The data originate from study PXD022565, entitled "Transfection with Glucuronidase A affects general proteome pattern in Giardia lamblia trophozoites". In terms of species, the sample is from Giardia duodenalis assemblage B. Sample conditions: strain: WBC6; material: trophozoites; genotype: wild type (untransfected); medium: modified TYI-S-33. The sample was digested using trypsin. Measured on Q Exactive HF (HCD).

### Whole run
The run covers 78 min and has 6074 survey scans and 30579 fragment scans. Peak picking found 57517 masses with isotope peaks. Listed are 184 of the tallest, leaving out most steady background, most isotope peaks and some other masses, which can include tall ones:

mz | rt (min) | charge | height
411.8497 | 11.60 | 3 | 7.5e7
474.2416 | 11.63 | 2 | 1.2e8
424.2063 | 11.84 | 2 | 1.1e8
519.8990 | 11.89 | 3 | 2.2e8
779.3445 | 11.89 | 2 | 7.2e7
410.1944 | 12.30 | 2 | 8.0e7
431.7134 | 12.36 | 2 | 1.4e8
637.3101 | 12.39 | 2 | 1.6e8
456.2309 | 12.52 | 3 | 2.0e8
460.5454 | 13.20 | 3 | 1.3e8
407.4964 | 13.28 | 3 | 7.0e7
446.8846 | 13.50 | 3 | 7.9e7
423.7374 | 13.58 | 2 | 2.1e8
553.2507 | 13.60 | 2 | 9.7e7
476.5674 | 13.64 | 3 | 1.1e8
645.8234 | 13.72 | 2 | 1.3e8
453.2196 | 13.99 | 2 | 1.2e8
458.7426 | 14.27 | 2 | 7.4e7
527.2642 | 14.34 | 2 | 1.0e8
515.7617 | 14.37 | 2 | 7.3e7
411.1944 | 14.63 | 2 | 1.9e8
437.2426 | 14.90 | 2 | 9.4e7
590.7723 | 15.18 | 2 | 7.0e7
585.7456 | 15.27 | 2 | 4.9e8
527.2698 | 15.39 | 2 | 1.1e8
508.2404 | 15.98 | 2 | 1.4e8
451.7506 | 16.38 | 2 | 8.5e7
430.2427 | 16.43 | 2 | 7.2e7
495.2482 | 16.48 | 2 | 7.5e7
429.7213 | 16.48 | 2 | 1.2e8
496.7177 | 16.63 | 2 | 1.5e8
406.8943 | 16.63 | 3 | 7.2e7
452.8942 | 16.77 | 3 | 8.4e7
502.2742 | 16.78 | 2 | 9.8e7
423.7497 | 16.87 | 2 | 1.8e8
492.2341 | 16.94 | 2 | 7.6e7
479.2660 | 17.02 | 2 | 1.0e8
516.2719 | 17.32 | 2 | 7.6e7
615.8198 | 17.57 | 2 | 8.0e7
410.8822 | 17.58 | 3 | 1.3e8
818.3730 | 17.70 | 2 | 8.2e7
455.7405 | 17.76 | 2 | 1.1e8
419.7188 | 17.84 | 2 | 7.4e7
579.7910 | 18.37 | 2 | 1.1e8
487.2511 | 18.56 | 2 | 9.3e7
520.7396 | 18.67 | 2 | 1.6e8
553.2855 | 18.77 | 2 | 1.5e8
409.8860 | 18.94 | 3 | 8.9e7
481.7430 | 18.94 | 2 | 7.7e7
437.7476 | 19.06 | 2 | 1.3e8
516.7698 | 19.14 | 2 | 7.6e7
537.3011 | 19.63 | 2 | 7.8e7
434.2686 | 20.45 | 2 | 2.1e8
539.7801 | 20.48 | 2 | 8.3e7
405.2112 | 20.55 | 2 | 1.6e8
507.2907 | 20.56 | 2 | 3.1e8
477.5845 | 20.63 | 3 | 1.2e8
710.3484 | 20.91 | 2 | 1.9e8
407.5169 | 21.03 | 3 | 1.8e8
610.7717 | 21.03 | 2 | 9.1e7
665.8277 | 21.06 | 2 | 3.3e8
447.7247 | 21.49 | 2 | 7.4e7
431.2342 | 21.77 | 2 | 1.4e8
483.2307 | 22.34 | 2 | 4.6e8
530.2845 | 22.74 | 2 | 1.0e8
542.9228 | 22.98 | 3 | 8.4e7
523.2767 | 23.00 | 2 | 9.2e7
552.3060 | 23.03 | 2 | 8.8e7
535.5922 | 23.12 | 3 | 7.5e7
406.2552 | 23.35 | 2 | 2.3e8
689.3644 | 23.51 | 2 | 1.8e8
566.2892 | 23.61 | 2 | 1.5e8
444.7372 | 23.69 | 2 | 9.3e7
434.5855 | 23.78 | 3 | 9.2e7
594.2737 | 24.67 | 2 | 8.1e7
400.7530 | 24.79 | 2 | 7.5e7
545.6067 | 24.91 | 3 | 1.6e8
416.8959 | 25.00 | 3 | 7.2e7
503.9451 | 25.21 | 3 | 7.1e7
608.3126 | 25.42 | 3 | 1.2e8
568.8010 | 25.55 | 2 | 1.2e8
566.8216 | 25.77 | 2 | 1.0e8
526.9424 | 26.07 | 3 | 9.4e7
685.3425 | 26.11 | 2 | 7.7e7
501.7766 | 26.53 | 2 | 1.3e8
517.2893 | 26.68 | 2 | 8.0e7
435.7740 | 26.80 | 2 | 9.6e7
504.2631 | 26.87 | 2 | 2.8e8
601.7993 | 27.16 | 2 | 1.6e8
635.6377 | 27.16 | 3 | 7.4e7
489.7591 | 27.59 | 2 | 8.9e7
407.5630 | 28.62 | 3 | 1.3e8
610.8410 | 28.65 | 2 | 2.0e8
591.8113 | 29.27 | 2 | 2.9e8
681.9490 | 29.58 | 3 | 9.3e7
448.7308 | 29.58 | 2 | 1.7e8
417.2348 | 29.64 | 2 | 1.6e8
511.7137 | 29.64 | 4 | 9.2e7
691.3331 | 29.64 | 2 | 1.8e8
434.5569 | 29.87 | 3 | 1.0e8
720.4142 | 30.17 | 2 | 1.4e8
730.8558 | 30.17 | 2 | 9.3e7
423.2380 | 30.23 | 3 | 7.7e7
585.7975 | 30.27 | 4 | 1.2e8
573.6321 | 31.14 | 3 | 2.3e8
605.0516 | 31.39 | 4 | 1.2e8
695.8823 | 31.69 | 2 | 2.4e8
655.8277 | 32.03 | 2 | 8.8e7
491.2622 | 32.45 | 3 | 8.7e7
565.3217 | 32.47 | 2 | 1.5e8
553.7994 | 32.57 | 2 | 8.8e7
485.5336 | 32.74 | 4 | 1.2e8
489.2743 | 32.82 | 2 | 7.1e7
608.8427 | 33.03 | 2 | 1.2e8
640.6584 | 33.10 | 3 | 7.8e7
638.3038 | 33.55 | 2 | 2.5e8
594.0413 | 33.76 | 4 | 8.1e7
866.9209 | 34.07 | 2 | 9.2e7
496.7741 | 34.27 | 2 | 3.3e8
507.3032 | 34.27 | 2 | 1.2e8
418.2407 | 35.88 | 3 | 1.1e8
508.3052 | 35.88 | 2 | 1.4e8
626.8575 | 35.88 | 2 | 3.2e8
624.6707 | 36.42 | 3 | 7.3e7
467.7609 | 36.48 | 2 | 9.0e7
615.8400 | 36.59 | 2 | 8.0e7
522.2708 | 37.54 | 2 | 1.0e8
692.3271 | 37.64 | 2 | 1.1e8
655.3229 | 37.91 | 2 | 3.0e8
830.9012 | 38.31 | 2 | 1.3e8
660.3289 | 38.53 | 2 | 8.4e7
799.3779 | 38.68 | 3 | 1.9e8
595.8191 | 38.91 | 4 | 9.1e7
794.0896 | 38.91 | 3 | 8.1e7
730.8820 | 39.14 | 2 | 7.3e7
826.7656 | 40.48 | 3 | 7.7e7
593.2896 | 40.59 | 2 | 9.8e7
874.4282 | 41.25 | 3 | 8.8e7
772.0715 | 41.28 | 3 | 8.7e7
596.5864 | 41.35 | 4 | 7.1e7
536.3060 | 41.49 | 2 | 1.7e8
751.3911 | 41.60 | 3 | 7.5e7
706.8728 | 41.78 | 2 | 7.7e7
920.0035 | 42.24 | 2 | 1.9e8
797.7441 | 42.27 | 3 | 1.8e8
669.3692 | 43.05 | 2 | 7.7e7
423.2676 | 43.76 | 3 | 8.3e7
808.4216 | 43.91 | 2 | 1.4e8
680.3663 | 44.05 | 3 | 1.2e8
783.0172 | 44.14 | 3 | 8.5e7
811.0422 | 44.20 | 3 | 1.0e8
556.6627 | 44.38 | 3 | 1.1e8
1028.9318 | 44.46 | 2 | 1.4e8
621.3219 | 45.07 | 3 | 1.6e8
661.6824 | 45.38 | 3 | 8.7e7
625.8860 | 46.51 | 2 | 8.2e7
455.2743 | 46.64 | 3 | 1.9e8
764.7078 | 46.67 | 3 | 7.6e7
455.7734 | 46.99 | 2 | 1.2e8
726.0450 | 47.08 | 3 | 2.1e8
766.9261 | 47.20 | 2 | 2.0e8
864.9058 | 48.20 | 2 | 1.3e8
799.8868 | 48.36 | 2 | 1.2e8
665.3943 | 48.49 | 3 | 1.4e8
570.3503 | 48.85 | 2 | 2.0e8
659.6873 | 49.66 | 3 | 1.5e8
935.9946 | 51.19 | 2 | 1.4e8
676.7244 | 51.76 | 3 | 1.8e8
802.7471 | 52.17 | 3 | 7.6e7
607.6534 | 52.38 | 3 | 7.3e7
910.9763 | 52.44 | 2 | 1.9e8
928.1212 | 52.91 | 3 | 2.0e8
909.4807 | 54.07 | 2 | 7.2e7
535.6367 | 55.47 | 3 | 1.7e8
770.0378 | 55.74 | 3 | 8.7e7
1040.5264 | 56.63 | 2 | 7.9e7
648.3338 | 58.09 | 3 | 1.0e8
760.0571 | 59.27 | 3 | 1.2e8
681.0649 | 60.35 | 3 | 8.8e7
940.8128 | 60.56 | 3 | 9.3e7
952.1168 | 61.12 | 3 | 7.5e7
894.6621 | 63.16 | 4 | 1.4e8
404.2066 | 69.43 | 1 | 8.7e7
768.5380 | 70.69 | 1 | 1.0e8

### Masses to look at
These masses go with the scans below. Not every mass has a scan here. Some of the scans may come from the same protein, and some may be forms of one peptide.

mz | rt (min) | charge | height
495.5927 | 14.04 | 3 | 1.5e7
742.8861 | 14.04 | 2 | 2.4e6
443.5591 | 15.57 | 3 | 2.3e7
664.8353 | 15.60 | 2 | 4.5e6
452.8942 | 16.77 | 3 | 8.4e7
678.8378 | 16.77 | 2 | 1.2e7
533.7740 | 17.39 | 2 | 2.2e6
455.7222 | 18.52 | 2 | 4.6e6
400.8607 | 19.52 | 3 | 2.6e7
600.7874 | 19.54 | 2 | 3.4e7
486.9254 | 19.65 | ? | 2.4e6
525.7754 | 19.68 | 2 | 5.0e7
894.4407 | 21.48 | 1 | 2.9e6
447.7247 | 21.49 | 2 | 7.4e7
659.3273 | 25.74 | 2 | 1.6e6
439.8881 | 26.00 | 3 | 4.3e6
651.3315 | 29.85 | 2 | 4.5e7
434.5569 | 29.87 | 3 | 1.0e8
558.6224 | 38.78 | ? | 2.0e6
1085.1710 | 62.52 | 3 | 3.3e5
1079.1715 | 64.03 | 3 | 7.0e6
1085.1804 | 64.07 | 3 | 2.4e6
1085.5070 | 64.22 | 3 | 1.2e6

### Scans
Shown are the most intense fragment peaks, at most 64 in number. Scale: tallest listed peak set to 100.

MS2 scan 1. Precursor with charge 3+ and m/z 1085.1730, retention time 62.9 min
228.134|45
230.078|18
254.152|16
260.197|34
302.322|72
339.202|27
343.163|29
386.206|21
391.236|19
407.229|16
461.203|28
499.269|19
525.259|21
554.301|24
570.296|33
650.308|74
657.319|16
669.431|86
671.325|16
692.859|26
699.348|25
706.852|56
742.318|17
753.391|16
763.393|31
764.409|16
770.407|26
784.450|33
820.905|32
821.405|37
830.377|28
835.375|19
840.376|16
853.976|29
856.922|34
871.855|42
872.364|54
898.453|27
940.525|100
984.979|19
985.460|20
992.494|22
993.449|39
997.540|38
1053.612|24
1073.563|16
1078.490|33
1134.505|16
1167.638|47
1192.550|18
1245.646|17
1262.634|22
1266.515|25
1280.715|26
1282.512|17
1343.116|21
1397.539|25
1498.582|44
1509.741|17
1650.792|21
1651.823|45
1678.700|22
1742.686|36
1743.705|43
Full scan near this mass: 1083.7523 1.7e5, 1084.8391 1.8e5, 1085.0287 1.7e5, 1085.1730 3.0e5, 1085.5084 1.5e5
Marked peaks:
254.15: b3-H2O
260.20: y2
343.16: int(NID)
386.21: b4
407.23: y3
461.20: int(DPFT)
570.30: y4
671.33: b7
699.35: y5
753.39: b8-NH3
770.41: b8
830.38: y6
871.86: y13^2
872.36: y13^2 isotope
898.45: b9
993.45: y7
997.54: b10
1078.49: precursor-H2O^3
1167.64: b12
1280.72: b13
1282.51: y9
1397.54: y10
1498.58: y11
1678.70: y13-CH4SO
1742.69: y13
Top candidate: ASLNIDGVQVVAINDPFTDC(cam)EYMEYM(ox)LK at M+2
Chance of being right: 0.70
Other possibilities: ASLNIDGVQVVAINDPFTDC(cam)EYM(ox)EYMLK at M+2, 0.25
Localization is not certain.

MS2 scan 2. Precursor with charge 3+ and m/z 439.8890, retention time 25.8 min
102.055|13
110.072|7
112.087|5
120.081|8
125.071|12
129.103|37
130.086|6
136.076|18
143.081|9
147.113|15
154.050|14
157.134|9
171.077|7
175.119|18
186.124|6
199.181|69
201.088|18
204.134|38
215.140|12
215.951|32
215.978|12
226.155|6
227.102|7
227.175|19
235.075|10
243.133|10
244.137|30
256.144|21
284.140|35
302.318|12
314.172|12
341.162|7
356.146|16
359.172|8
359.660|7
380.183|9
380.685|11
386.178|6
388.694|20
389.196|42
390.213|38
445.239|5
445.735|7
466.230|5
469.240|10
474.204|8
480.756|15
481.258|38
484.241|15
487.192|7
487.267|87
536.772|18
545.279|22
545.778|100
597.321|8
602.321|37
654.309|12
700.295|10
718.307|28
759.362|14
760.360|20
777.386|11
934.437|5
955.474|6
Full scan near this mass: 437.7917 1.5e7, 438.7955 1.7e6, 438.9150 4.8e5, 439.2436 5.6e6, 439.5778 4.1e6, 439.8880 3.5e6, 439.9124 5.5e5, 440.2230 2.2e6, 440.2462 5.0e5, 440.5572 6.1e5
Marked peaks:
102.06: imm(E)
129.10: y1-H2O
130.09: y1-NH3
147.11: y1
171.08: b2-CH4SO
186.12: y2-H2O
204.13: y2
235.08: b2
244.14: y4^2
341.16: int(PWG)
356.15: int(PEE)
359.66: b6^2
390.21: y3
469.24: y8-H2O^2
484.24: int(KPEE)
487.27: y4
654.31: b6-CH4SO
700.30: b6-H2O
718.31: b6
Top candidate: SM(ox)KPEEIPWGK
Chance of being right: 0.99

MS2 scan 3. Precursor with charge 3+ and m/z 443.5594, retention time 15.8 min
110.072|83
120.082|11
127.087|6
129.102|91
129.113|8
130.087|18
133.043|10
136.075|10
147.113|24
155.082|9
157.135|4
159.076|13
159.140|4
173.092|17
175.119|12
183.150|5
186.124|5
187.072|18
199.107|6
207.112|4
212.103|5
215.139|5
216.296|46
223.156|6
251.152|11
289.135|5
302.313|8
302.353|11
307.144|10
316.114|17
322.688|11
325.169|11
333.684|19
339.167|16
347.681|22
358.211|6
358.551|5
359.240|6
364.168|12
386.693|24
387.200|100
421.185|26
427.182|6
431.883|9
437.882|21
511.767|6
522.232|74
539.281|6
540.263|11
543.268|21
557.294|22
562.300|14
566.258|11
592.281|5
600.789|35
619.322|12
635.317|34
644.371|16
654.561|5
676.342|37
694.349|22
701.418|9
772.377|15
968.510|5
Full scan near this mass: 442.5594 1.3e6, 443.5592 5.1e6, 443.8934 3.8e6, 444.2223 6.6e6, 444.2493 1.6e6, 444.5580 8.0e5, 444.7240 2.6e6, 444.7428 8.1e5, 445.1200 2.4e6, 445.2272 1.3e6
Marked peaks:
110.07: imm(H)
129.10: y1-H2O
130.09: y1-NH3
133.04: imm(C(cam))
147.11: y1
159.08: int(TG)
187.07: int(DA)
215.14: int(IT)
223.16: int(LH-CO)
251.15: int(LH)
289.14: y2-H2O
307.14: y2
316.11: int(DAE)
339.17: b6-NH3^2
347.68: b6^2
364.17: y3
386.69: y7^2
421.19: y4
427.18: b4-NH3
437.88: precursor-NH3^3
511.77: b10^2
522.23: y5
539.28: b5-H2O
540.26: b5-NH3
543.27: y10^2
557.29: b5
592.28: y11-NH3^2
600.79: y11^2
635.32: y6
676.34: b6-H2O
694.35: b6
772.38: y7
Top candidate: KDAELHITGGC(cam)K
Chance of being right: 0.99

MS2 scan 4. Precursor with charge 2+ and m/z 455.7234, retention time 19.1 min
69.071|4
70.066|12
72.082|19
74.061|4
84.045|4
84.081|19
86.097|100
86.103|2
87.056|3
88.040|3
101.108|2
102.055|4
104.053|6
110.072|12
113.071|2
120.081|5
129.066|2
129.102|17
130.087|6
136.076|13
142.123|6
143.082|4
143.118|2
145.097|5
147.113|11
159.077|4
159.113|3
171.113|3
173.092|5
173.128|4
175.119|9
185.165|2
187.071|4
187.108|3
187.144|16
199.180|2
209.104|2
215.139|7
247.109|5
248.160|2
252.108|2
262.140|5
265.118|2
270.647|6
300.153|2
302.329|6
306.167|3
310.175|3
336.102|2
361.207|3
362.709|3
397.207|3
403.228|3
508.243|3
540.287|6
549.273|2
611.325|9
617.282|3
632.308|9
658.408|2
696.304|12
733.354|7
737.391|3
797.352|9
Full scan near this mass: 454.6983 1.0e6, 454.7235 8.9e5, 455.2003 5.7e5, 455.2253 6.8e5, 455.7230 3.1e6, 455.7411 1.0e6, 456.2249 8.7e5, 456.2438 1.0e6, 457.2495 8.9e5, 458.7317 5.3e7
Marked peaks:
72.08: imm(V)
74.06: imm(T)
84.08: imm(K-NH3)
86.10: imm(L/I)
88.04: imm(D)
101.11: imm(K)
104.05: imm(M)
129.10: y1-H2O
130.09: y1-NH3
147.11: y1
159.08: int(TG)
187.14: a2
215.14: b2
247.11: int(M(ox)V)
262.14: y2
336.10: int(GMM(ox))
361.21: y3
508.24: y4
632.31: y6-CH4SO
696.30: y6
733.35: y7-CH4SO
797.35: y7
Top candidate: ITGMM(ox)VDK
Chance of being right: 0.95
Other possibilities: ITGM(ox)MVDK, 0.05
Localization is not certain.

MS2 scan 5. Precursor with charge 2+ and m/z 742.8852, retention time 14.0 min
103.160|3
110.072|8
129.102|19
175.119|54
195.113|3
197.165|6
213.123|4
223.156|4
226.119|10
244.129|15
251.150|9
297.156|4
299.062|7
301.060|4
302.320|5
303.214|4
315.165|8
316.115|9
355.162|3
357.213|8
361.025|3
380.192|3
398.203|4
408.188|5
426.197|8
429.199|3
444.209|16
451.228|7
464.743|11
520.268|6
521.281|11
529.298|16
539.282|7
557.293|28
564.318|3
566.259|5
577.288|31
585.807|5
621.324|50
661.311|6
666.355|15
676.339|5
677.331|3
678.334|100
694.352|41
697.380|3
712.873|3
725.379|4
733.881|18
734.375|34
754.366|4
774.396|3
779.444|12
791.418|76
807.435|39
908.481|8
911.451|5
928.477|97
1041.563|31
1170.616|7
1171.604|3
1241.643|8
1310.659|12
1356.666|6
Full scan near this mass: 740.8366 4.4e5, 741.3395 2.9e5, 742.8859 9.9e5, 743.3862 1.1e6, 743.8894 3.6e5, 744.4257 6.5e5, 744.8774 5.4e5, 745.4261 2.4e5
Relative to scan 3, the neutral mass is about 156.10 Da heavier. Shared peaks include that scan's b5 and b6. Shifted by that mass: that scan's y1 to 303.21 (y2 here), y3 to 520.27 (y4 here), y4 to 577.29 (y5 here), y5 to 678.33 (y6 here), y6 to 791.42 (y7 here).
Marked peaks:
110.07: imm(H)
175.12: y1
223.16: int(LH-CO)
226.12: b2-H2O
244.13: b2
251.15: int(LH)
297.16: b3-H2O
303.21: y2
315.17: b3
316.12: int(DAE)
380.19: int(ELH)
426.20: b4-H2O
429.20: int(DAEL)
444.21: b4
451.23: int(AELH)
464.74: y8^2
520.27: y4
521.28: y9^2
529.30: a5
539.28: b5-H2O
557.29: b5
577.29: y5
585.81: y10^2
621.32: y11^2
661.31: y6-NH3
666.36: a6
676.34: b6-H2O
677.33: b6-NH3
678.33: y6
694.35: b6
733.88: precursor-H2O^2
734.38: precursor-NH3^2
774.40: y7-NH3
779.44: a7
791.42: y7
807.44: b7
908.48: b8
911.45: y8-NH3
928.48: y8
1041.56: y9
1241.64: y11
1310.66: b12
1356.67: y12
Top candidate: KDAELHITGGC(cam)KR
Chance of being right: 0.99

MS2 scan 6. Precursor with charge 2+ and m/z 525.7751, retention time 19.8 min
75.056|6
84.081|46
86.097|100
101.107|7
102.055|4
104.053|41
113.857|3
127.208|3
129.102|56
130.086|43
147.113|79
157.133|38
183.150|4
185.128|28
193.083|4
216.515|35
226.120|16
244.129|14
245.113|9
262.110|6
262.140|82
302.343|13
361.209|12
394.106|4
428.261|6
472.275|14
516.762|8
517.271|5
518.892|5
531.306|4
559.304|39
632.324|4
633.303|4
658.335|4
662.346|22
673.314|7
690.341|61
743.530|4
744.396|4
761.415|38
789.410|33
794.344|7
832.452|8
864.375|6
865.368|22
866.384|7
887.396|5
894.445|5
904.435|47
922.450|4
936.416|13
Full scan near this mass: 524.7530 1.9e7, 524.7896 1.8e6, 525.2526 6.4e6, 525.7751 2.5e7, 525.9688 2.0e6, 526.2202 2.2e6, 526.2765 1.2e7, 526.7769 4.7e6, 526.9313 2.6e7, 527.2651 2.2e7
Relative to scan 4, the neutral mass is about 140.10 Da heavier. The peaks in common include that scan's y1, y2 and y3.
Marked peaks:
84.08: imm(K-NH3)
86.10: imm(L/I)
101.11: imm(K)
104.05: imm(M)
129.10: y1-H2O
130.09: y1-NH3
147.11: y1
244.13: y2-H2O
245.11: y2-NH3
262.14: y2
361.21: y3
428.26: b4
531.31: a5
559.30: b5
662.35: a6
673.31: b6-NH3
690.34: b6
761.42: a7
789.41: b7
894.45: y8
904.44: b8
Top candidate: RITGMMVDK
Chance of being right: 0.99

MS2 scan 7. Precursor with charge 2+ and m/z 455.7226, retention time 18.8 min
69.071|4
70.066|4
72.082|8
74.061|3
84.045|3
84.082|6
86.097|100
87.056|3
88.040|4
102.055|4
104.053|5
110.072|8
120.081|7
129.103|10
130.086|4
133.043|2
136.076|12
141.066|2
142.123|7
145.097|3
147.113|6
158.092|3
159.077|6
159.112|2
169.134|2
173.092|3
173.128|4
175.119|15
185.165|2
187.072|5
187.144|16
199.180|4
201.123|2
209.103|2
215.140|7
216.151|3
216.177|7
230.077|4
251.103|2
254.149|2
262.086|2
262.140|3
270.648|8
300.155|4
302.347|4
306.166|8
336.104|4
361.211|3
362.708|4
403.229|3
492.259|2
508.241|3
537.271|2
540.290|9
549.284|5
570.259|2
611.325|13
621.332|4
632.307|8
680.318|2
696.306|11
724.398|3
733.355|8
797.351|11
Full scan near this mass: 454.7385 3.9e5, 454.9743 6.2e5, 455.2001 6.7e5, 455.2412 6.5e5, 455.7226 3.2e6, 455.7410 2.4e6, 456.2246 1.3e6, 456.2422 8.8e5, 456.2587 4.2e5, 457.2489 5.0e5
Same precursor as scan 4 and at about the same time. Shared peaks include that scan's b2, y1, y2, y3, y4, y6 and y7.
Marked peaks:
72.08: imm(V)
74.06: imm(T)
84.08: imm(K-NH3)
86.10: imm(L/I)
88.04: imm(D)
104.05: imm(M)
129.10: y1-H2O
130.09: y1-NH3
141.07: int(TG-H2O)
147.11: y1
159.08: int(TG)
187.14: a2
215.14: b2
254.15: b3-H2O
262.14: y2
336.10: int(GMM(ox))
361.21: y3
508.24: y4
632.31: y6-CH4SO
696.31: y6
733.36: y7-CH4SO
797.35: y7
Top candidate: ITGMM(ox)VDK
Chance of being right: 0.80
Other possibilities: ITGM(ox)MVDK, 0.20
Localization is not certain.
Likely interfering peptide: DAIAHLDR (2+, m/z 455.74): y1 175.12, b2 187.07, b3 300.16, y3 403.23, y4 540.29, y5 611.33, b6 621.33

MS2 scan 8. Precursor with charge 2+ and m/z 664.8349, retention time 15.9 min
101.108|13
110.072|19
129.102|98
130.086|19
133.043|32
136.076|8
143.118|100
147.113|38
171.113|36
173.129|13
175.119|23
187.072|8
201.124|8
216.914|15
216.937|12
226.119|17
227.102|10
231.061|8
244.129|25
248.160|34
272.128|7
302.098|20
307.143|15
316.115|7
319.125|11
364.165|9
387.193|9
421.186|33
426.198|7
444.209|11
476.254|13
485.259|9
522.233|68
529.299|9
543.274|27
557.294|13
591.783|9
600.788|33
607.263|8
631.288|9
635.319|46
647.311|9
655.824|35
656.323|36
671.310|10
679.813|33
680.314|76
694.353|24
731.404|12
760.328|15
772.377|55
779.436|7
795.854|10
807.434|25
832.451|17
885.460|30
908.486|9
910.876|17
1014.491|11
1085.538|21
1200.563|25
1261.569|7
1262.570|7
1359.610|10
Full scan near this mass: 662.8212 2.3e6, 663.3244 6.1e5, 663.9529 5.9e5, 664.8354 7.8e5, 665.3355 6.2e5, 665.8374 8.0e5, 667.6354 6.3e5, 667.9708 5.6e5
The same neutral mass as scan 3, at another charge and at about the same time. The peaks in common include that scan's y2, y3, y4, y5, y6, y7, y10^2 and y11^2.
Marked peaks:
101.11: a1
110.07: imm(H)
129.10: y1-H2O
130.09: y1-NH3
133.04: imm(C(cam))
147.11: y1
187.07: int(DA)
226.12: b2-H2O
227.10: b2-NH3
244.13: b2
307.14: y2
316.12: int(DAE)
364.17: y3
421.19: y4
426.20: b4-H2O
444.21: b4
522.23: y5
529.30: a5
543.27: y10^2
557.29: b5
591.78: b11^2
600.79: y11^2
635.32: y6
655.82: precursor-H2O^2
656.32: precursor-NH3^2
694.35: b6
772.38: y7
779.44: a7
807.43: b7
885.46: y8
908.49: b8
1085.54: y10
1200.56: y11
Top candidate: KDAELHITGGC(cam)K
Chance of being right: 0.99

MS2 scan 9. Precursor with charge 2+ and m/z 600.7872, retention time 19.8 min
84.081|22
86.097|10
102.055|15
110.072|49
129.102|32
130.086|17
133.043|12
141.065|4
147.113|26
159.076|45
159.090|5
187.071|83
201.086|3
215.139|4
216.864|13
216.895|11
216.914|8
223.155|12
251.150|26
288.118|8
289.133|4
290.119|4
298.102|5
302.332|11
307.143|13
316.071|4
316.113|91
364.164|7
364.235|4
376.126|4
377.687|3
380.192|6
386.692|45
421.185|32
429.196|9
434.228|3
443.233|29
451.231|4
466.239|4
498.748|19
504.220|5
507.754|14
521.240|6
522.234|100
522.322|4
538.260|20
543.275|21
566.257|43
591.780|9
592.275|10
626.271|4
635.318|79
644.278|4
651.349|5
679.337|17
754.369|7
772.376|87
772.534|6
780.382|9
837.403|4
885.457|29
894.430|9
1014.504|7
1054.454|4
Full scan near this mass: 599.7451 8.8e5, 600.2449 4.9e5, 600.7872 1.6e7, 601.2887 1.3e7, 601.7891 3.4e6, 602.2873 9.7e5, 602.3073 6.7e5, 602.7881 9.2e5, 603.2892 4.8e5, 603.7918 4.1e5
Compared with scan 8, this peptide measures about 128.10 Da lighter. Recurring here: that scan's y2, y3, y4, y5, y6, y7, y8 and y10^2. Moved by the same mass: scan 8's b4 to 316.11 (b3 here), b5 to 429.20 (b4 here), b6 to 566.26 (b5 here), b7 to 679.34 (b6 here), b8 to 780.38 (b7 here).
Marked peaks:
84.08: imm(K-NH3)
86.10: imm(L/I)
102.06: imm(E)
110.07: imm(H)
129.10: y1-H2O
130.09: y1-NH3
133.04: imm(C(cam))
147.11: y1
159.08: a2
187.07: b2
201.09: int(AE)
215.14: int(IT)
223.16: int(LH-CO)
251.15: int(LH)
288.12: a3
289.13: y2-H2O
290.12: y2-NH3
298.10: b3-H2O
307.14: y2
316.11: b3
364.16: y3
364.24: int(LHI)
376.13: int(TGGC(cam))
377.69: y7-H2O^2
380.19: int(ELH)
386.69: y7^2
421.19: y4
429.20: b4
434.23: y8-H2O^2
443.23: y8^2
451.23: int(AELH)
498.75: y9-H2O^2
504.22: y5-H2O
507.75: y9^2
522.23: y5
538.26: a5
543.28: y10^2
566.26: b5
591.78: precursor-H2O^2
592.28: precursor-NH3^2
635.32: y6
651.35: a6
679.34: b6
754.37: y7-H2O
772.38: y7
780.38: b7
837.40: b8
885.46: y8
894.43: b9
1014.50: y9
1054.45: b10
Top candidate: DAELHITGGC(cam)K
Chance of being right: 0.99

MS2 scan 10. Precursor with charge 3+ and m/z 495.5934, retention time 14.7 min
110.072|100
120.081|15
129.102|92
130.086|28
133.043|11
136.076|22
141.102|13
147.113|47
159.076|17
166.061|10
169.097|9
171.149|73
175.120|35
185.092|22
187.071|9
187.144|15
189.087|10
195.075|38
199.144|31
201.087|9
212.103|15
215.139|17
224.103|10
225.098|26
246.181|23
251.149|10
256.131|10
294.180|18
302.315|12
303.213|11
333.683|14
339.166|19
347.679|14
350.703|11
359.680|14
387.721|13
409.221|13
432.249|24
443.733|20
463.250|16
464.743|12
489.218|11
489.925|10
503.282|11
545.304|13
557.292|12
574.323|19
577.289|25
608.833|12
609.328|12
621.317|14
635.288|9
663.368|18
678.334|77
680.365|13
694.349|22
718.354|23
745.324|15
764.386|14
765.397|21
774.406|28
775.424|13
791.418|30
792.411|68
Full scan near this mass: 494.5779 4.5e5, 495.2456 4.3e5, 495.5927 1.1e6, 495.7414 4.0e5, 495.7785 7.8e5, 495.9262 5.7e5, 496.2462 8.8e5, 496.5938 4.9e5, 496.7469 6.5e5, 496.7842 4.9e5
The same neutral mass as scan 5, in a different charge state. The peaks in common include scan 5's b6, y1, y2, y5, y6, y7, y8^2 and y11^2.
Marked peaks:
110.07: imm(H)
133.04: imm(C(cam))
175.12: y1
303.21: y2
339.17: b6-NH3^2
347.68: b6^2
409.22: int(HITG)
463.25: y3
464.74: y8^2
489.93: precursor-NH3^3
557.29: b5
577.29: y5
621.32: y11^2
678.33: y6
694.35: b6
774.41: y7-NH3
791.42: y7
Top candidate: KDAELHITGGC(cam)KR
Chance of being right: 0.99

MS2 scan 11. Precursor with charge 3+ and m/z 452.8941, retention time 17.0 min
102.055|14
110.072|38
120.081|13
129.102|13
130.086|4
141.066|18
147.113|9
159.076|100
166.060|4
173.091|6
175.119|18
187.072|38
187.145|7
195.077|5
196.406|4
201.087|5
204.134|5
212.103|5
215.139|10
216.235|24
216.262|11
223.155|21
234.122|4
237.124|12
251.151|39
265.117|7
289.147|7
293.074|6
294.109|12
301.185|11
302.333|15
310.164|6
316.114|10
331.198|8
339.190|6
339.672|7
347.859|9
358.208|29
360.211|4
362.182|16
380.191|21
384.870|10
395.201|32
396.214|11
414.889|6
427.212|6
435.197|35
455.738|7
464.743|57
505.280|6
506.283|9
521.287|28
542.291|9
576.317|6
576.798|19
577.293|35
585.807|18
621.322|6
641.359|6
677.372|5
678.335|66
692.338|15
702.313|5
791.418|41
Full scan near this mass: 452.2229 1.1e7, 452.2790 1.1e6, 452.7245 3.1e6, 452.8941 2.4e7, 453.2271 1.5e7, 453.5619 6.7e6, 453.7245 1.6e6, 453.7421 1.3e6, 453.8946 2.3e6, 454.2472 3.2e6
Against scan 5, this peptide measures about 128.10 Da lighter. Recurring here: scan 5's y1, y5, y6, y7, y8^2, y9^2, y10^2 and y11^2. Moved by the same mass: scan 5's b3 to 187.07 (b2 here), b4 to 316.11 (b3 here).
Marked peaks:
102.06: imm(E)
110.07: imm(H)
159.08: a2
173.09: int(AE-CO)
175.12: y1
187.07: b2
187.15: int(IT-CO)
201.09: int(AE)
215.14: int(IT)
223.16: int(LH-CO)
251.15: int(LH)
289.15: y5^2
316.11: b3
339.67: y6^2
347.86: y9^3
362.18: int(ELH-H2O)
380.19: int(ELH)
396.21: y7^2
455.74: y8-H2O^2
464.74: y8^2
521.29: y9^2
576.80: y10-H2O^2
577.29: y5
585.81: y10^2
621.32: y11^2
678.34: y6
791.42: y7
Top candidate: DAELHITGGC(cam)KR
Chance of being right: 0.99
Likely interfering peptide: NPDAFGPGK (2+, m/z 451.72): y1 147.11, y2 204.13, b2 212.10, y3 301.19, y4 358.21, y5 505.28, y6 576.32

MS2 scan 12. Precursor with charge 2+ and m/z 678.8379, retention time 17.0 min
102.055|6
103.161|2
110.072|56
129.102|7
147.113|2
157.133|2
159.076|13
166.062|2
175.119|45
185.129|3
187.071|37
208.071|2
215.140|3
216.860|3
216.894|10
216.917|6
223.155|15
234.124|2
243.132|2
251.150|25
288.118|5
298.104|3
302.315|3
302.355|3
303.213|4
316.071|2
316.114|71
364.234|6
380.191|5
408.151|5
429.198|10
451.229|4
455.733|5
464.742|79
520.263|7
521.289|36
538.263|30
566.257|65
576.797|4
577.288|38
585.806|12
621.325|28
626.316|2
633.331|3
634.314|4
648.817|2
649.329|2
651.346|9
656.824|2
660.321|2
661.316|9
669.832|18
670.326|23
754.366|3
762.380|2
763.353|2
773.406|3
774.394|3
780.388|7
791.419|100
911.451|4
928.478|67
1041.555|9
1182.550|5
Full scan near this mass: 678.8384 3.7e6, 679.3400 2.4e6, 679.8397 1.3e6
The same neutral mass as scan 11, at another charge and at about the same time. Recurring here: that scan's b3, y1, y5, y7, y8^2, y9^2, y10^2 and y11^2.
Marked peaks:
102.06: imm(E)
110.07: imm(H)
159.08: a2
175.12: y1
187.07: b2
215.14: int(IT)
223.16: int(LH-CO)
243.13: int(EL)
251.15: int(LH)
288.12: a3
298.10: b3-H2O
303.21: y2
316.11: b3
364.23: int(LHI)
380.19: int(ELH)
429.20: b4
451.23: int(AELH)
455.73: y8-H2O^2
464.74: y8^2
520.26: y4
521.29: y9^2
538.26: a5
566.26: b5
576.80: y10-H2O^2
577.29: y5
585.81: y10^2
621.33: y11^2
660.32: y6-H2O
669.83: precursor-H2O^2
670.33: precursor-NH3^2
762.38: b7-H2O
773.41: y7-H2O
774.39: y7-NH3
780.39: b7
791.42: y7
911.45: y8-NH3
928.48: y8
1041.56: y9
1182.55: b11
Top candidate: DAELHITGGC(cam)KR
Chance of being right: 0.99

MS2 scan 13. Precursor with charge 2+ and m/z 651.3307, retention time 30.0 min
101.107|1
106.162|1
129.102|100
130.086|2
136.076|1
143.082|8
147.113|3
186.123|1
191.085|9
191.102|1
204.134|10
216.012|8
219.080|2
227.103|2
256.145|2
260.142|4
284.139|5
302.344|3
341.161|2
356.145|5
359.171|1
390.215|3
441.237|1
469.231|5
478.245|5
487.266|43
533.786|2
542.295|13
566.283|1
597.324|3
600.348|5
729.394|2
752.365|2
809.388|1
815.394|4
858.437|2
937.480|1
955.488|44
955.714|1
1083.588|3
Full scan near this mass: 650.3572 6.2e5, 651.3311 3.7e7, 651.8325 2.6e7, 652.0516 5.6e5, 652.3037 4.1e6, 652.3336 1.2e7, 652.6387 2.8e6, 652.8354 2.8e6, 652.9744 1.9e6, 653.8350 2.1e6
Relative to scan 2, this peptide measures about 16.00 Da lighter. The peaks in common include that scan's y1, y2, y3 and y4. Shifted by that mass: that scan's b2 to 219.08.
Marked peaks:
101.11: imm(K)
129.10: y1-H2O
130.09: y1-NH3
147.11: y1
186.12: y2-H2O
191.09: a2
204.13: y2
219.08: b2
227.10: int(PE)
256.15: int(PW-CO)
260.14: int(MK)
284.14: int(PW)
341.16: int(PWG)
356.15: int(PEE)
390.22: y3
469.23: int(PEEI)
478.25: y8^2
487.27: y4
533.79: y9-NH3^2
542.30: y9^2
566.28: int(PEEIP)
600.35: y5
729.39: y6
752.37: int(PEEIPW)
815.39: b7
858.44: y7
937.48: y8-H2O
955.49: y8
1083.59: y9
Top candidate: SMKPEEIPWGK
Chance of being right: 0.99

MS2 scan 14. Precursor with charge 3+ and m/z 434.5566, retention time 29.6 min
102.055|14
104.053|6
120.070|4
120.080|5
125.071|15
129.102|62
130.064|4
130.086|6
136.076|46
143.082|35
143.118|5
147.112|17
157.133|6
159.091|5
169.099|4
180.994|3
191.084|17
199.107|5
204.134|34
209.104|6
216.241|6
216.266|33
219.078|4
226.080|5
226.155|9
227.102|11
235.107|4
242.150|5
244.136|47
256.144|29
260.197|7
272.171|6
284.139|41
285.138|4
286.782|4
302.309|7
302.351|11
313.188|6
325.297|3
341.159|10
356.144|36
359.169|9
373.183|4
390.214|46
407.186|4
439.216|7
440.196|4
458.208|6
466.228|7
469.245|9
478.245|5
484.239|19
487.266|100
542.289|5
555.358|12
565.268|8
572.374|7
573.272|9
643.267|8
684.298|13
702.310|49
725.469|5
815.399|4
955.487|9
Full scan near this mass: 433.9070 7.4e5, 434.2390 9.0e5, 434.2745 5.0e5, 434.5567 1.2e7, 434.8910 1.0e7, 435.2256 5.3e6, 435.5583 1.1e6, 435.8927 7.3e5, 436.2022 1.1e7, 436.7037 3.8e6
Same neutral mass as scan 13, in a different charge state and at about the same time. The peaks in common include that scan's b7, y1, y2, y3, y4, y8, y8^2 and y9^2.
Marked peaks:
102.06: imm(E)
104.05: imm(M)
129.10: y1-H2O
130.09: y1-NH3
147.11: y1
159.09: imm(W)
191.08: a2
199.11: int(PE-CO)
204.13: y2
219.08: b2
226.16: int(KP)
227.10: int(PE)
244.14: y4^2
256.14: int(PW-CO)
284.14: int(PW)
341.16: int(PWG)
356.14: int(PEE)
373.18: y3-NH3
390.21: y3
469.25: y8-H2O^2
478.25: y8^2
484.24: int(KPEE)
487.27: y4
542.29: y9^2
573.27: b5
684.30: b6-H2O
702.31: b6
815.40: b7
955.49: y8
Top candidate: SMKPEEIPWGK
Chance of being right: 0.99

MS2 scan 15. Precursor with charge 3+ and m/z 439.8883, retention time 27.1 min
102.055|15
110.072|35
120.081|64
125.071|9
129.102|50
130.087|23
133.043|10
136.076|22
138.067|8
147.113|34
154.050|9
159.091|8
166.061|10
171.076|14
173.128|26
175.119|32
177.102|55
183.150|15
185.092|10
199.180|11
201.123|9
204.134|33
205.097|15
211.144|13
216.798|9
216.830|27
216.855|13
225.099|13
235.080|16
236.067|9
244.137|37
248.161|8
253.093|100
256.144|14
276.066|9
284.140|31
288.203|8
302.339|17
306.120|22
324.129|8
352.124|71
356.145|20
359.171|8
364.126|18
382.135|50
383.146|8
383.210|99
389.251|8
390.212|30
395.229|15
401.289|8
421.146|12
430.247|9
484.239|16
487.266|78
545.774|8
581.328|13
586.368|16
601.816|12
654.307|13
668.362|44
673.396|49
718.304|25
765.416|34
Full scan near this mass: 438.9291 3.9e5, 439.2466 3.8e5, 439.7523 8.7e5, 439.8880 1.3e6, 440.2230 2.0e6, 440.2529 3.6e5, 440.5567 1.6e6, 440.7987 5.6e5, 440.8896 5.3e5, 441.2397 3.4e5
Same precursor as scan 2. The peaks in common include that scan's b6, y1, y2, y3, y4 and y4^2.
Marked peaks:
102.06: imm(E)
129.10: y1-H2O
130.09: y1-NH3
147.11: y1
159.09: imm(W)
171.08: b2-CH4SO
204.13: y2
244.14: y4^2
390.21: y3
487.27: y4
654.31: b6-CH4SO
718.30: b6
Top candidate: SM(ox)KPEEIPWGK
Chance of being right: 0.99

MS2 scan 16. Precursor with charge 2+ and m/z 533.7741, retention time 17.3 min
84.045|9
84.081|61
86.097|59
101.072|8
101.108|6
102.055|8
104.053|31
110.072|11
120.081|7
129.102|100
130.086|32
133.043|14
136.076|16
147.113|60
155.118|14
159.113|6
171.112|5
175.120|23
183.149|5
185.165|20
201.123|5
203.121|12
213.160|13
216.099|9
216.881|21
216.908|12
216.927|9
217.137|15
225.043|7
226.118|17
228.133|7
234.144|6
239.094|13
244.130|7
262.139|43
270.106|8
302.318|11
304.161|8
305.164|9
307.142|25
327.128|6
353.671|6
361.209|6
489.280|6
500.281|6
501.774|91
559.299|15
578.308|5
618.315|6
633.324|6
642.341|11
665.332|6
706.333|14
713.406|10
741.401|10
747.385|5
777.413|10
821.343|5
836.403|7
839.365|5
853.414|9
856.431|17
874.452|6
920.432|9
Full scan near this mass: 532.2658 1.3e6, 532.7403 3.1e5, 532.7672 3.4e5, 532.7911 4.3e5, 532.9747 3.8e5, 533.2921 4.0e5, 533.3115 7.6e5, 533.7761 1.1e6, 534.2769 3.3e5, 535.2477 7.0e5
Compared with scan 6, the neutral mass is about 16.00 Da heavier. Shared peaks include that scan's b5, y1, y2 and y3. Moved by the same mass: scan 6's b6 to 706.33, b8 to 920.43.
Marked peaks:
84.08: imm(K-NH3)
86.10: imm(L/I)
101.11: imm(K)
104.05: imm(M)
129.10: y1-H2O
130.09: y1-NH3
147.11: y1
244.13: y2-H2O
262.14: y2
353.67: b6^2
361.21: y3
501.77: precursor-CH4SO^2
559.30: b5
642.34: b6-CH4SO
706.33: b6
856.43: b8-CH4SO
920.43: b8
Top candidate: RITGMM(ox)VDK
Chance of being right: 0.90
Other possibilities: RITGM(ox)MVDK, 0.05
Localization is not certain.

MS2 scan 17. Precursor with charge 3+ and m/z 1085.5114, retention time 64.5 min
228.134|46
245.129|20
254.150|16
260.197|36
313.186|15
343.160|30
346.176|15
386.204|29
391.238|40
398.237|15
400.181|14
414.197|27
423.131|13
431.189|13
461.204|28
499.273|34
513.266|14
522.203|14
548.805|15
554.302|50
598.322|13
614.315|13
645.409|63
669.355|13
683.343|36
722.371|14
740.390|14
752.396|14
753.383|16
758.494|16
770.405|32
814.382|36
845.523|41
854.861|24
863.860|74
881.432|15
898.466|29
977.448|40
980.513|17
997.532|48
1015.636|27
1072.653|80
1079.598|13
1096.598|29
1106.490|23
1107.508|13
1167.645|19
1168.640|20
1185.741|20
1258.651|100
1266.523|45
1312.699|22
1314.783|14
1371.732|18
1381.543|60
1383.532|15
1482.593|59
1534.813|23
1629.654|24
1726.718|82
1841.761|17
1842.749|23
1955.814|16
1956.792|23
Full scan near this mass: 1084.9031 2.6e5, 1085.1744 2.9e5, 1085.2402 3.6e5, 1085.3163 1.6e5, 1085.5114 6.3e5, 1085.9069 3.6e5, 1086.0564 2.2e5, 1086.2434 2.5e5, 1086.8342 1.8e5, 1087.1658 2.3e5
Marked peaks:
254.15: b3-H2O
260.20: y2
343.16: int(NID)
386.20: b4
391.24: y3
398.24: int(QVVA)
400.18: int(NIDG)
414.20: int(AIND)
554.30: y4
614.32: b6
683.34: y5
752.40: b8-H2O
753.38: b8-NH3
770.41: b8
814.38: y6
881.43: b9-NH3
898.47: b9
977.45: y7
980.51: b10-NH3
997.53: b10
1096.60: b11
1106.49: y8
1167.65: b12
1168.64: b12 isotope
1266.52: y9
1381.54: y10
1482.59: y11
1629.65: y12
Top candidate: ASLNIDGVQVVAINDP(ox)FTDC(cam)EYMEYMLK at M+3
Chance of being right: 0.99

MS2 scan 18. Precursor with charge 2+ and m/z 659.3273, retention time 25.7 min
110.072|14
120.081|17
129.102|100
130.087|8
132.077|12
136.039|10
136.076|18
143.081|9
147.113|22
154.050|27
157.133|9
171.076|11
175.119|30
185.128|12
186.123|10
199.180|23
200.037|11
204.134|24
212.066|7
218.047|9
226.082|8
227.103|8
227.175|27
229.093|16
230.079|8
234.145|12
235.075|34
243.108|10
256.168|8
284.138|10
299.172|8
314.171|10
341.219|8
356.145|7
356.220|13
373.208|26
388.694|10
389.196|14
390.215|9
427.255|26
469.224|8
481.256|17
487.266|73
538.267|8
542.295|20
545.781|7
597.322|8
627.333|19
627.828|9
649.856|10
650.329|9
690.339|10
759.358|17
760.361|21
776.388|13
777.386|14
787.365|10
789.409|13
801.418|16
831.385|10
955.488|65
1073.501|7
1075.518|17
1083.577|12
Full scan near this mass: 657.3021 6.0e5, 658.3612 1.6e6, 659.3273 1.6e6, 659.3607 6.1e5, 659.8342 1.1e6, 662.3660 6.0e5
Same neutral mass as scan 15, at another charge. The peaks in common include scan 15's y1, y2, y3 and y4.
Marked peaks:
129.10: y1-H2O
130.09: y1-NH3
147.11: y1
171.08: b2-CH4SO
186.12: y2-H2O
204.13: y2
235.08: b2
299.17: b3-CH4SO
356.15: int(PEE)
390.22: y3
487.27: y4
542.30: y9^2
627.33: precursor-CH4SO^2
650.33: precursor-H2O^2
831.39: b7
955.49: y8
1083.58: y9
Top candidate: SM(ox)KPEEIPWGK
Chance of being right: 0.99

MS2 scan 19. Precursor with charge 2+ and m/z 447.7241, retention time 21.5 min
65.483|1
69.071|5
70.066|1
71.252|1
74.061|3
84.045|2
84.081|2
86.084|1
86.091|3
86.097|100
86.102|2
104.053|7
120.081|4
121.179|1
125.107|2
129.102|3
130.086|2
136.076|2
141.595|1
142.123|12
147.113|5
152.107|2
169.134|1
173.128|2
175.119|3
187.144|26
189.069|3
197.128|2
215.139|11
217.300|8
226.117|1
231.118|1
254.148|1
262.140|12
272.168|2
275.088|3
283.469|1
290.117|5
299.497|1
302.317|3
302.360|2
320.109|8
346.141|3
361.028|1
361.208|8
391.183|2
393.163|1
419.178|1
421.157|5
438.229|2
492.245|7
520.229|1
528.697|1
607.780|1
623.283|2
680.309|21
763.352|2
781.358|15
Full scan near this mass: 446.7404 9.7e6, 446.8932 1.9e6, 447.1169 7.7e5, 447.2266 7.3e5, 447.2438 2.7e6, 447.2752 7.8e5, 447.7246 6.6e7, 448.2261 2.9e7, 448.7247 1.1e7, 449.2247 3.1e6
Against scan 4, this peptide measures about 16.00 Da lighter. Recurring here: that scan's b2, y1, y2 and y3. Moved by the same mass: scan 4's y4 to 492.25, y6 to 680.31, y7 to 781.36.
Marked peaks:
74.06: imm(T)
84.08: imm(K-NH3)
86.10: imm(L/I)
104.05: imm(M)
129.10: y1-H2O
130.09: y1-NH3
147.11: y1
187.14: a2
189.07: int(GM)
197.13: b2-H2O
215.14: b2
231.12: int(MV)
254.15: b3-H2O
262.14: y2
290.12: int(TGM)
320.11: int(GMM)
346.14: int(MVD)
361.21: y3
391.18: y7^2
419.18: int(GMMV)
421.16: int(TGMM)
492.25: y4
623.28: y5
680.31: y6
763.35: y7-H2O
781.36: y7
Top candidate: ITGMMVDK
Chance of being right: 0.99

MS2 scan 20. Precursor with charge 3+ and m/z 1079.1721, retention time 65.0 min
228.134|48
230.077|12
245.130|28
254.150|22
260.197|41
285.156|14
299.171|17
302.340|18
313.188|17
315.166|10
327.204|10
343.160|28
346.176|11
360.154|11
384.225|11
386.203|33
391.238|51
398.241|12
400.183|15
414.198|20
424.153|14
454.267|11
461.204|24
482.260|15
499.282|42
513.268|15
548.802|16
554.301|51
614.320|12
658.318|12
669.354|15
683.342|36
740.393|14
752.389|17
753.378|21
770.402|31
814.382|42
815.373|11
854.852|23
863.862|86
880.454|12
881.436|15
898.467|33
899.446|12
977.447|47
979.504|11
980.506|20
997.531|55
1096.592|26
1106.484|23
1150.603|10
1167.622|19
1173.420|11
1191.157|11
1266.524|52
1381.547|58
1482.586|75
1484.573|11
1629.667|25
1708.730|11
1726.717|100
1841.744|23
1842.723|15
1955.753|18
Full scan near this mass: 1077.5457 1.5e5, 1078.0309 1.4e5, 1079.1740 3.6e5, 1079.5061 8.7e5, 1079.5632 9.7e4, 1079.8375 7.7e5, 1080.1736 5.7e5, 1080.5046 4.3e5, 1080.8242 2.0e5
Marked peaks:
228.13: int(LN)
230.08: int(ND)
245.13: int(PF)
254.15: b3-H2O
260.20: y2
285.16: int(GVQ)
299.17: int(AIN)
315.17: int(SLN)
327.20: int(VQV)
343.16: int(NID)
346.18: int(PFT)
360.15: int(DPF)
384.23: int(GVQV)
386.20: b4
391.24: y3
398.24: int(QVVA)
400.18: int(NIDG)
414.20: int(AIND)
424.15: int(EYM)
461.20: int(DPFT)
482.26: b5-NH3
499.28: b5
554.30: y4
614.32: b6
683.34: y5
752.39: b8-H2O
753.38: b8-NH3
770.40: b8
814.38: y6
854.85: y13-H2O^2
863.86: y13^2
880.45: b9-H2O
881.44: b9-NH3
898.47: b9
977.45: y7
980.51: b10-NH3
997.53: b10
1096.59: b11
1106.48: y8
1150.60: b12-NH3
1167.62: b12
1266.52: y9
1381.55: y10
1482.59: y11
1629.67: y12
1726.72: y13
1841.74: y14
Top candidate: ASLNIDGVQVVAINDPFTDC(cam)EYMEYMLK
Chance of being right: 0.99

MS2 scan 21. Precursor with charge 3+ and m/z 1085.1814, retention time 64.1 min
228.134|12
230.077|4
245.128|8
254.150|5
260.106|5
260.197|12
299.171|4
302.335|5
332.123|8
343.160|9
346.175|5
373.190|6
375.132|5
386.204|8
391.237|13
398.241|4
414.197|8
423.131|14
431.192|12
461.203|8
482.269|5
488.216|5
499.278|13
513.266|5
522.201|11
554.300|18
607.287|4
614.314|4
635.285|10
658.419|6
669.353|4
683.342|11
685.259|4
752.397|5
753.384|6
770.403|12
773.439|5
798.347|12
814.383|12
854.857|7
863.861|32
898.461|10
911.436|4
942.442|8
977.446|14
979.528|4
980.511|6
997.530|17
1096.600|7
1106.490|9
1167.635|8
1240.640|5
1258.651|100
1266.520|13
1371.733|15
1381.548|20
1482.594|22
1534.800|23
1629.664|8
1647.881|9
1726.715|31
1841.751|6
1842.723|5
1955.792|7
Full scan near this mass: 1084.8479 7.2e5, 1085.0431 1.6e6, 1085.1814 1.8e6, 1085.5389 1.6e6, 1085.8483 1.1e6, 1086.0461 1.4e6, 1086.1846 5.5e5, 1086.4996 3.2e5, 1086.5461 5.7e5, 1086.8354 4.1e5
Marked peaks:
254.15: b3-H2O
260.20: y2
299.17: int(AIN)
343.16: int(NID)
386.20: b4
391.24: y3
398.24: int(QVVA)
414.20: int(AIND)
554.30: y4
614.31: b6
683.34: y5
752.40: b8-H2O
753.38: b8-NH3
770.40: b8
814.38: y6
898.46: b9
977.45: y7
979.53: b10-H2O
980.51: b10-NH3
997.53: b10
1096.60: b11
1106.49: y8
1167.64: b12
1266.52: y9
1381.55: y10
1482.59: y11
1629.66: y12
Top candidate: ASLNIDGVQVVAINDP(ox)FTDC(cam)EYMEYMLK at M+2
Chance of being right: 0.90

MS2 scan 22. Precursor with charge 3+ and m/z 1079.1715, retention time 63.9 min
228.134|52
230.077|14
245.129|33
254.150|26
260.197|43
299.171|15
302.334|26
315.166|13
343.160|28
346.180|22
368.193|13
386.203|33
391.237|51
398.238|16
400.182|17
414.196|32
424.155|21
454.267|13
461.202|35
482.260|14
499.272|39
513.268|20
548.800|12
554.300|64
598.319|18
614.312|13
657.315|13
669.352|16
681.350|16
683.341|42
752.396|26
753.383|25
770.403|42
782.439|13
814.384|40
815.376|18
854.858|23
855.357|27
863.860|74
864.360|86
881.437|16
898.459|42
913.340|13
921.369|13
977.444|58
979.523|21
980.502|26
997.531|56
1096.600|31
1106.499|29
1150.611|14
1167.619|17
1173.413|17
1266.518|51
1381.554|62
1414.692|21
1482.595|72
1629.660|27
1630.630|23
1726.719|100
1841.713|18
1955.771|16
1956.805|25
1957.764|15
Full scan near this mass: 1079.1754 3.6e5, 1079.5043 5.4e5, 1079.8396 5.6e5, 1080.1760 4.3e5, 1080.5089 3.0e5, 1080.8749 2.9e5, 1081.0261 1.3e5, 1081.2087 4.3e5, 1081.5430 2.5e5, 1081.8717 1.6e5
Same precursor as scan 20. The peaks in common include that scan's y7, y8, y9, y10, y11, y12, y13 and y13^2.
Marked peaks:
228.13: int(LN)
230.08: int(ND)
245.13: int(PF)
254.15: b3-H2O
260.20: y2
299.17: int(AIN)
315.17: int(SLN)
343.16: int(NID)
368.19: b4-H2O
386.20: b4
391.24: y3
398.24: int(QVVA)
400.18: int(NIDG)
414.20: int(AIND)
424.16: int(EYM)
461.20: int(DPFT)
482.26: b5-NH3
554.30: y4
614.31: b6
683.34: y5
752.40: b8-H2O
753.38: b8-NH3
770.40: b8
814.38: y6
854.86: y13-H2O^2
855.36: y13-NH3^2
863.86: y13^2
864.36: y13^2 isotope
881.44: b9-NH3
898.46: b9
921.37: y14^2
977.44: y7
979.52: b10-H2O
980.50: b10-NH3
997.53: b10
1096.60: b11
1106.50: y8
1150.61: b12-NH3
1266.52: y9
1381.55: y10
1482.60: y11
1629.66: y12
1726.72: y13
1955.77: y15
Top candidate: ASLNIDGVQVVAINDPFTDC(cam)EYMEYMLK
Chance of being right: 0.99

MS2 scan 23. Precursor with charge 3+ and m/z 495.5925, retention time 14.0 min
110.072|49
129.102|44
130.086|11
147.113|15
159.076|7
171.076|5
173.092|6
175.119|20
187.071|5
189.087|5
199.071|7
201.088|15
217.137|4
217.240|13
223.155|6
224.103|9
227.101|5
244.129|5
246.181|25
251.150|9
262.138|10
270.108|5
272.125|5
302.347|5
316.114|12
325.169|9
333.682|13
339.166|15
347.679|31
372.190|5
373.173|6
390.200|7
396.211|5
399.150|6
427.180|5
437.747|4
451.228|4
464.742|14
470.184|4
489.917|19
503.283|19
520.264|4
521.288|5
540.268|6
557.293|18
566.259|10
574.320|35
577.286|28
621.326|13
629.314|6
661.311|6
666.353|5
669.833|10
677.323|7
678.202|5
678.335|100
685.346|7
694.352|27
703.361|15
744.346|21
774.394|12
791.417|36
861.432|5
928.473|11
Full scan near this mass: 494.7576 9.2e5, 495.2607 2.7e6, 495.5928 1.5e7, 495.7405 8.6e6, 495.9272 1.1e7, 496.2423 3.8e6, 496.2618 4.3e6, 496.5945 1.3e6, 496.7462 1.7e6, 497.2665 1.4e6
The same neutral mass as scan 5, in a different charge state and at about the same time. Recurring here: that scan's y4, y5, y6, y7, y8, y8^2, y9^2 and y11^2.
Marked peaks:
110.07: imm(H)
159.08: int(TG)
173.09: int(AE-CO)
175.12: y1
187.07: int(DA)
201.09: int(AE)
223.16: int(LH-CO)
227.10: b2-NH3
244.13: b2
251.15: int(LH)
316.11: int(DAE)
339.17: b6-NH3^2
347.68: b6^2
396.21: y7^2
427.18: b4-NH3
451.23: int(AELH)
464.74: y8^2
489.92: precursor-NH3^3
520.26: y4
521.29: y9^2
540.27: b5-NH3
557.29: b5
577.29: y5
621.33: y11^2
661.31: y6-NH3
666.35: a6
669.83: y12-H2O^2
677.32: b6-NH3
678.34: y6
694.35: b6
774.39: y7-NH3
791.42: y7
928.47: y8
Top candidate: KDAELHITGGC(cam)KR
Chance of being right: 0.99
Likely interfering peptide: ESAEALQDK (2+, m/z 495.74): y1 147.11, y2 262.14, y3 390.20, y4 503.28, y5 574.32, y6 703.36, y8 861.43

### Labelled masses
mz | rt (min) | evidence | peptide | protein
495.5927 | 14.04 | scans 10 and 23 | KDAELHITGGC(cam)KR | Glyceraldehyde-3-phosphate dehydrogenase (A0A132NR14)
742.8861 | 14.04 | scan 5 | KDAELHITGGC(cam)KR | Glyceraldehyde-3-phosphate dehydrogenase (A0A132NR14)
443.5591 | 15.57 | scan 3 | KDAELHITGGC(cam)K | Glyceraldehyde-3-phosphate dehydrogenase (A0A132NR14)
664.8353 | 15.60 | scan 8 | KDAELHITGGC(cam)K | Glyceraldehyde-3-phosphate dehydrogenase (A0A132NR14)
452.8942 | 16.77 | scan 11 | DAELHITGGC(cam)KR | Glyceraldehyde-3-phosphate dehydrogenase (A0A132NR14)
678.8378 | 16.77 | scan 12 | DAELHITGGC(cam)KR | Glyceraldehyde-3-phosphate dehydrogenase (A0A132NR14)
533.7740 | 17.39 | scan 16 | RITGMM(ox)VDK (site uncertain) | Putative annexin repeat protein (A0A132NQN7)
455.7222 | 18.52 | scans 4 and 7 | ITGMM(ox)VDK (site uncertain) | Putative annexin repeat protein (A0A132NQN7)
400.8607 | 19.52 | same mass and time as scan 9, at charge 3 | DAELHITGGC(cam)K | Glyceraldehyde-3-phosphate dehydrogenase (A0A132NR14)
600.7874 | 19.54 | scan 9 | DAELHITGGC(cam)K | Glyceraldehyde-3-phosphate dehydrogenase (A0A132NR14)
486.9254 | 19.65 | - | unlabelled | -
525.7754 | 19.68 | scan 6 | RITGMMVDK | Putative annexin repeat protein (A0A132NQN7)
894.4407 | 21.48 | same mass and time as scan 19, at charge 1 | ITGMMVDK | Putative annexin repeat protein (A0A132NQN7)
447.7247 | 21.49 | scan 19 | ITGMMVDK | Putative annexin repeat protein (A0A132NQN7)
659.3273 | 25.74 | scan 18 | SM(ox)KPEEIPWGK | Glyceraldehyde-3-phosphate dehydrogenase (A0A132NR14)
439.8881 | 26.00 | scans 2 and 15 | SM(ox)KPEEIPWGK | Glyceraldehyde-3-phosphate dehydrogenase (A0A132NR14)
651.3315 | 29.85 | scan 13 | SMKPEEIPWGK | Glyceraldehyde-3-phosphate dehydrogenase (A0A132NR14)
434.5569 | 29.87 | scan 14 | SMKPEEIPWGK | Glyceraldehyde-3-phosphate dehydrogenase (A0A132NR14)
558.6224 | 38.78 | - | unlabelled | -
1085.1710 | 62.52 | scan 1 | ASLNIDGVQVVAINDPFTDC(cam)EYMEYM(ox)LK at M+2 (site uncertain) | Glyceraldehyde-3-phosphate dehydrogenase (A0A132NR14)
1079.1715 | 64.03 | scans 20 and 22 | ASLNIDGVQVVAINDPFTDC(cam)EYMEYMLK | Glyceraldehyde-3-phosphate dehydrogenase (A0A132NR14)
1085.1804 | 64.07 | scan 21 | ASLNIDGVQVVAINDP(ox)FTDC(cam)EYMEYMLK at M+2 | Glyceraldehyde-3-phosphate dehydrogenase (A0A132NR14)
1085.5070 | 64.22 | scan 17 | ASLNIDGVQVVAINDP(ox)FTDC(cam)EYMEYMLK at M+3 | Glyceraldehyde-3-phosphate dehydrogenase (A0A132NR14)

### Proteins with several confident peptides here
- Scans 1, 2, 3, 5, 8, 9, 10, 11, 12, 13, 14, 15, 17, 18, 20, 21, 22 and 23: 6 peptides of Glyceraldehyde-3-phosphate dehydrogenase (QR46_3453, A0A132NR14). These scans cover residues 20-47, 78-88 and 105-117 of its 336 residues.
- Scans 4, 6, 7, 16 and 19: 2 peptides of Putative annexin repeat protein (QR46_3708, A0A132NQN7). These scans cover residues 265-273 of its 310 residues.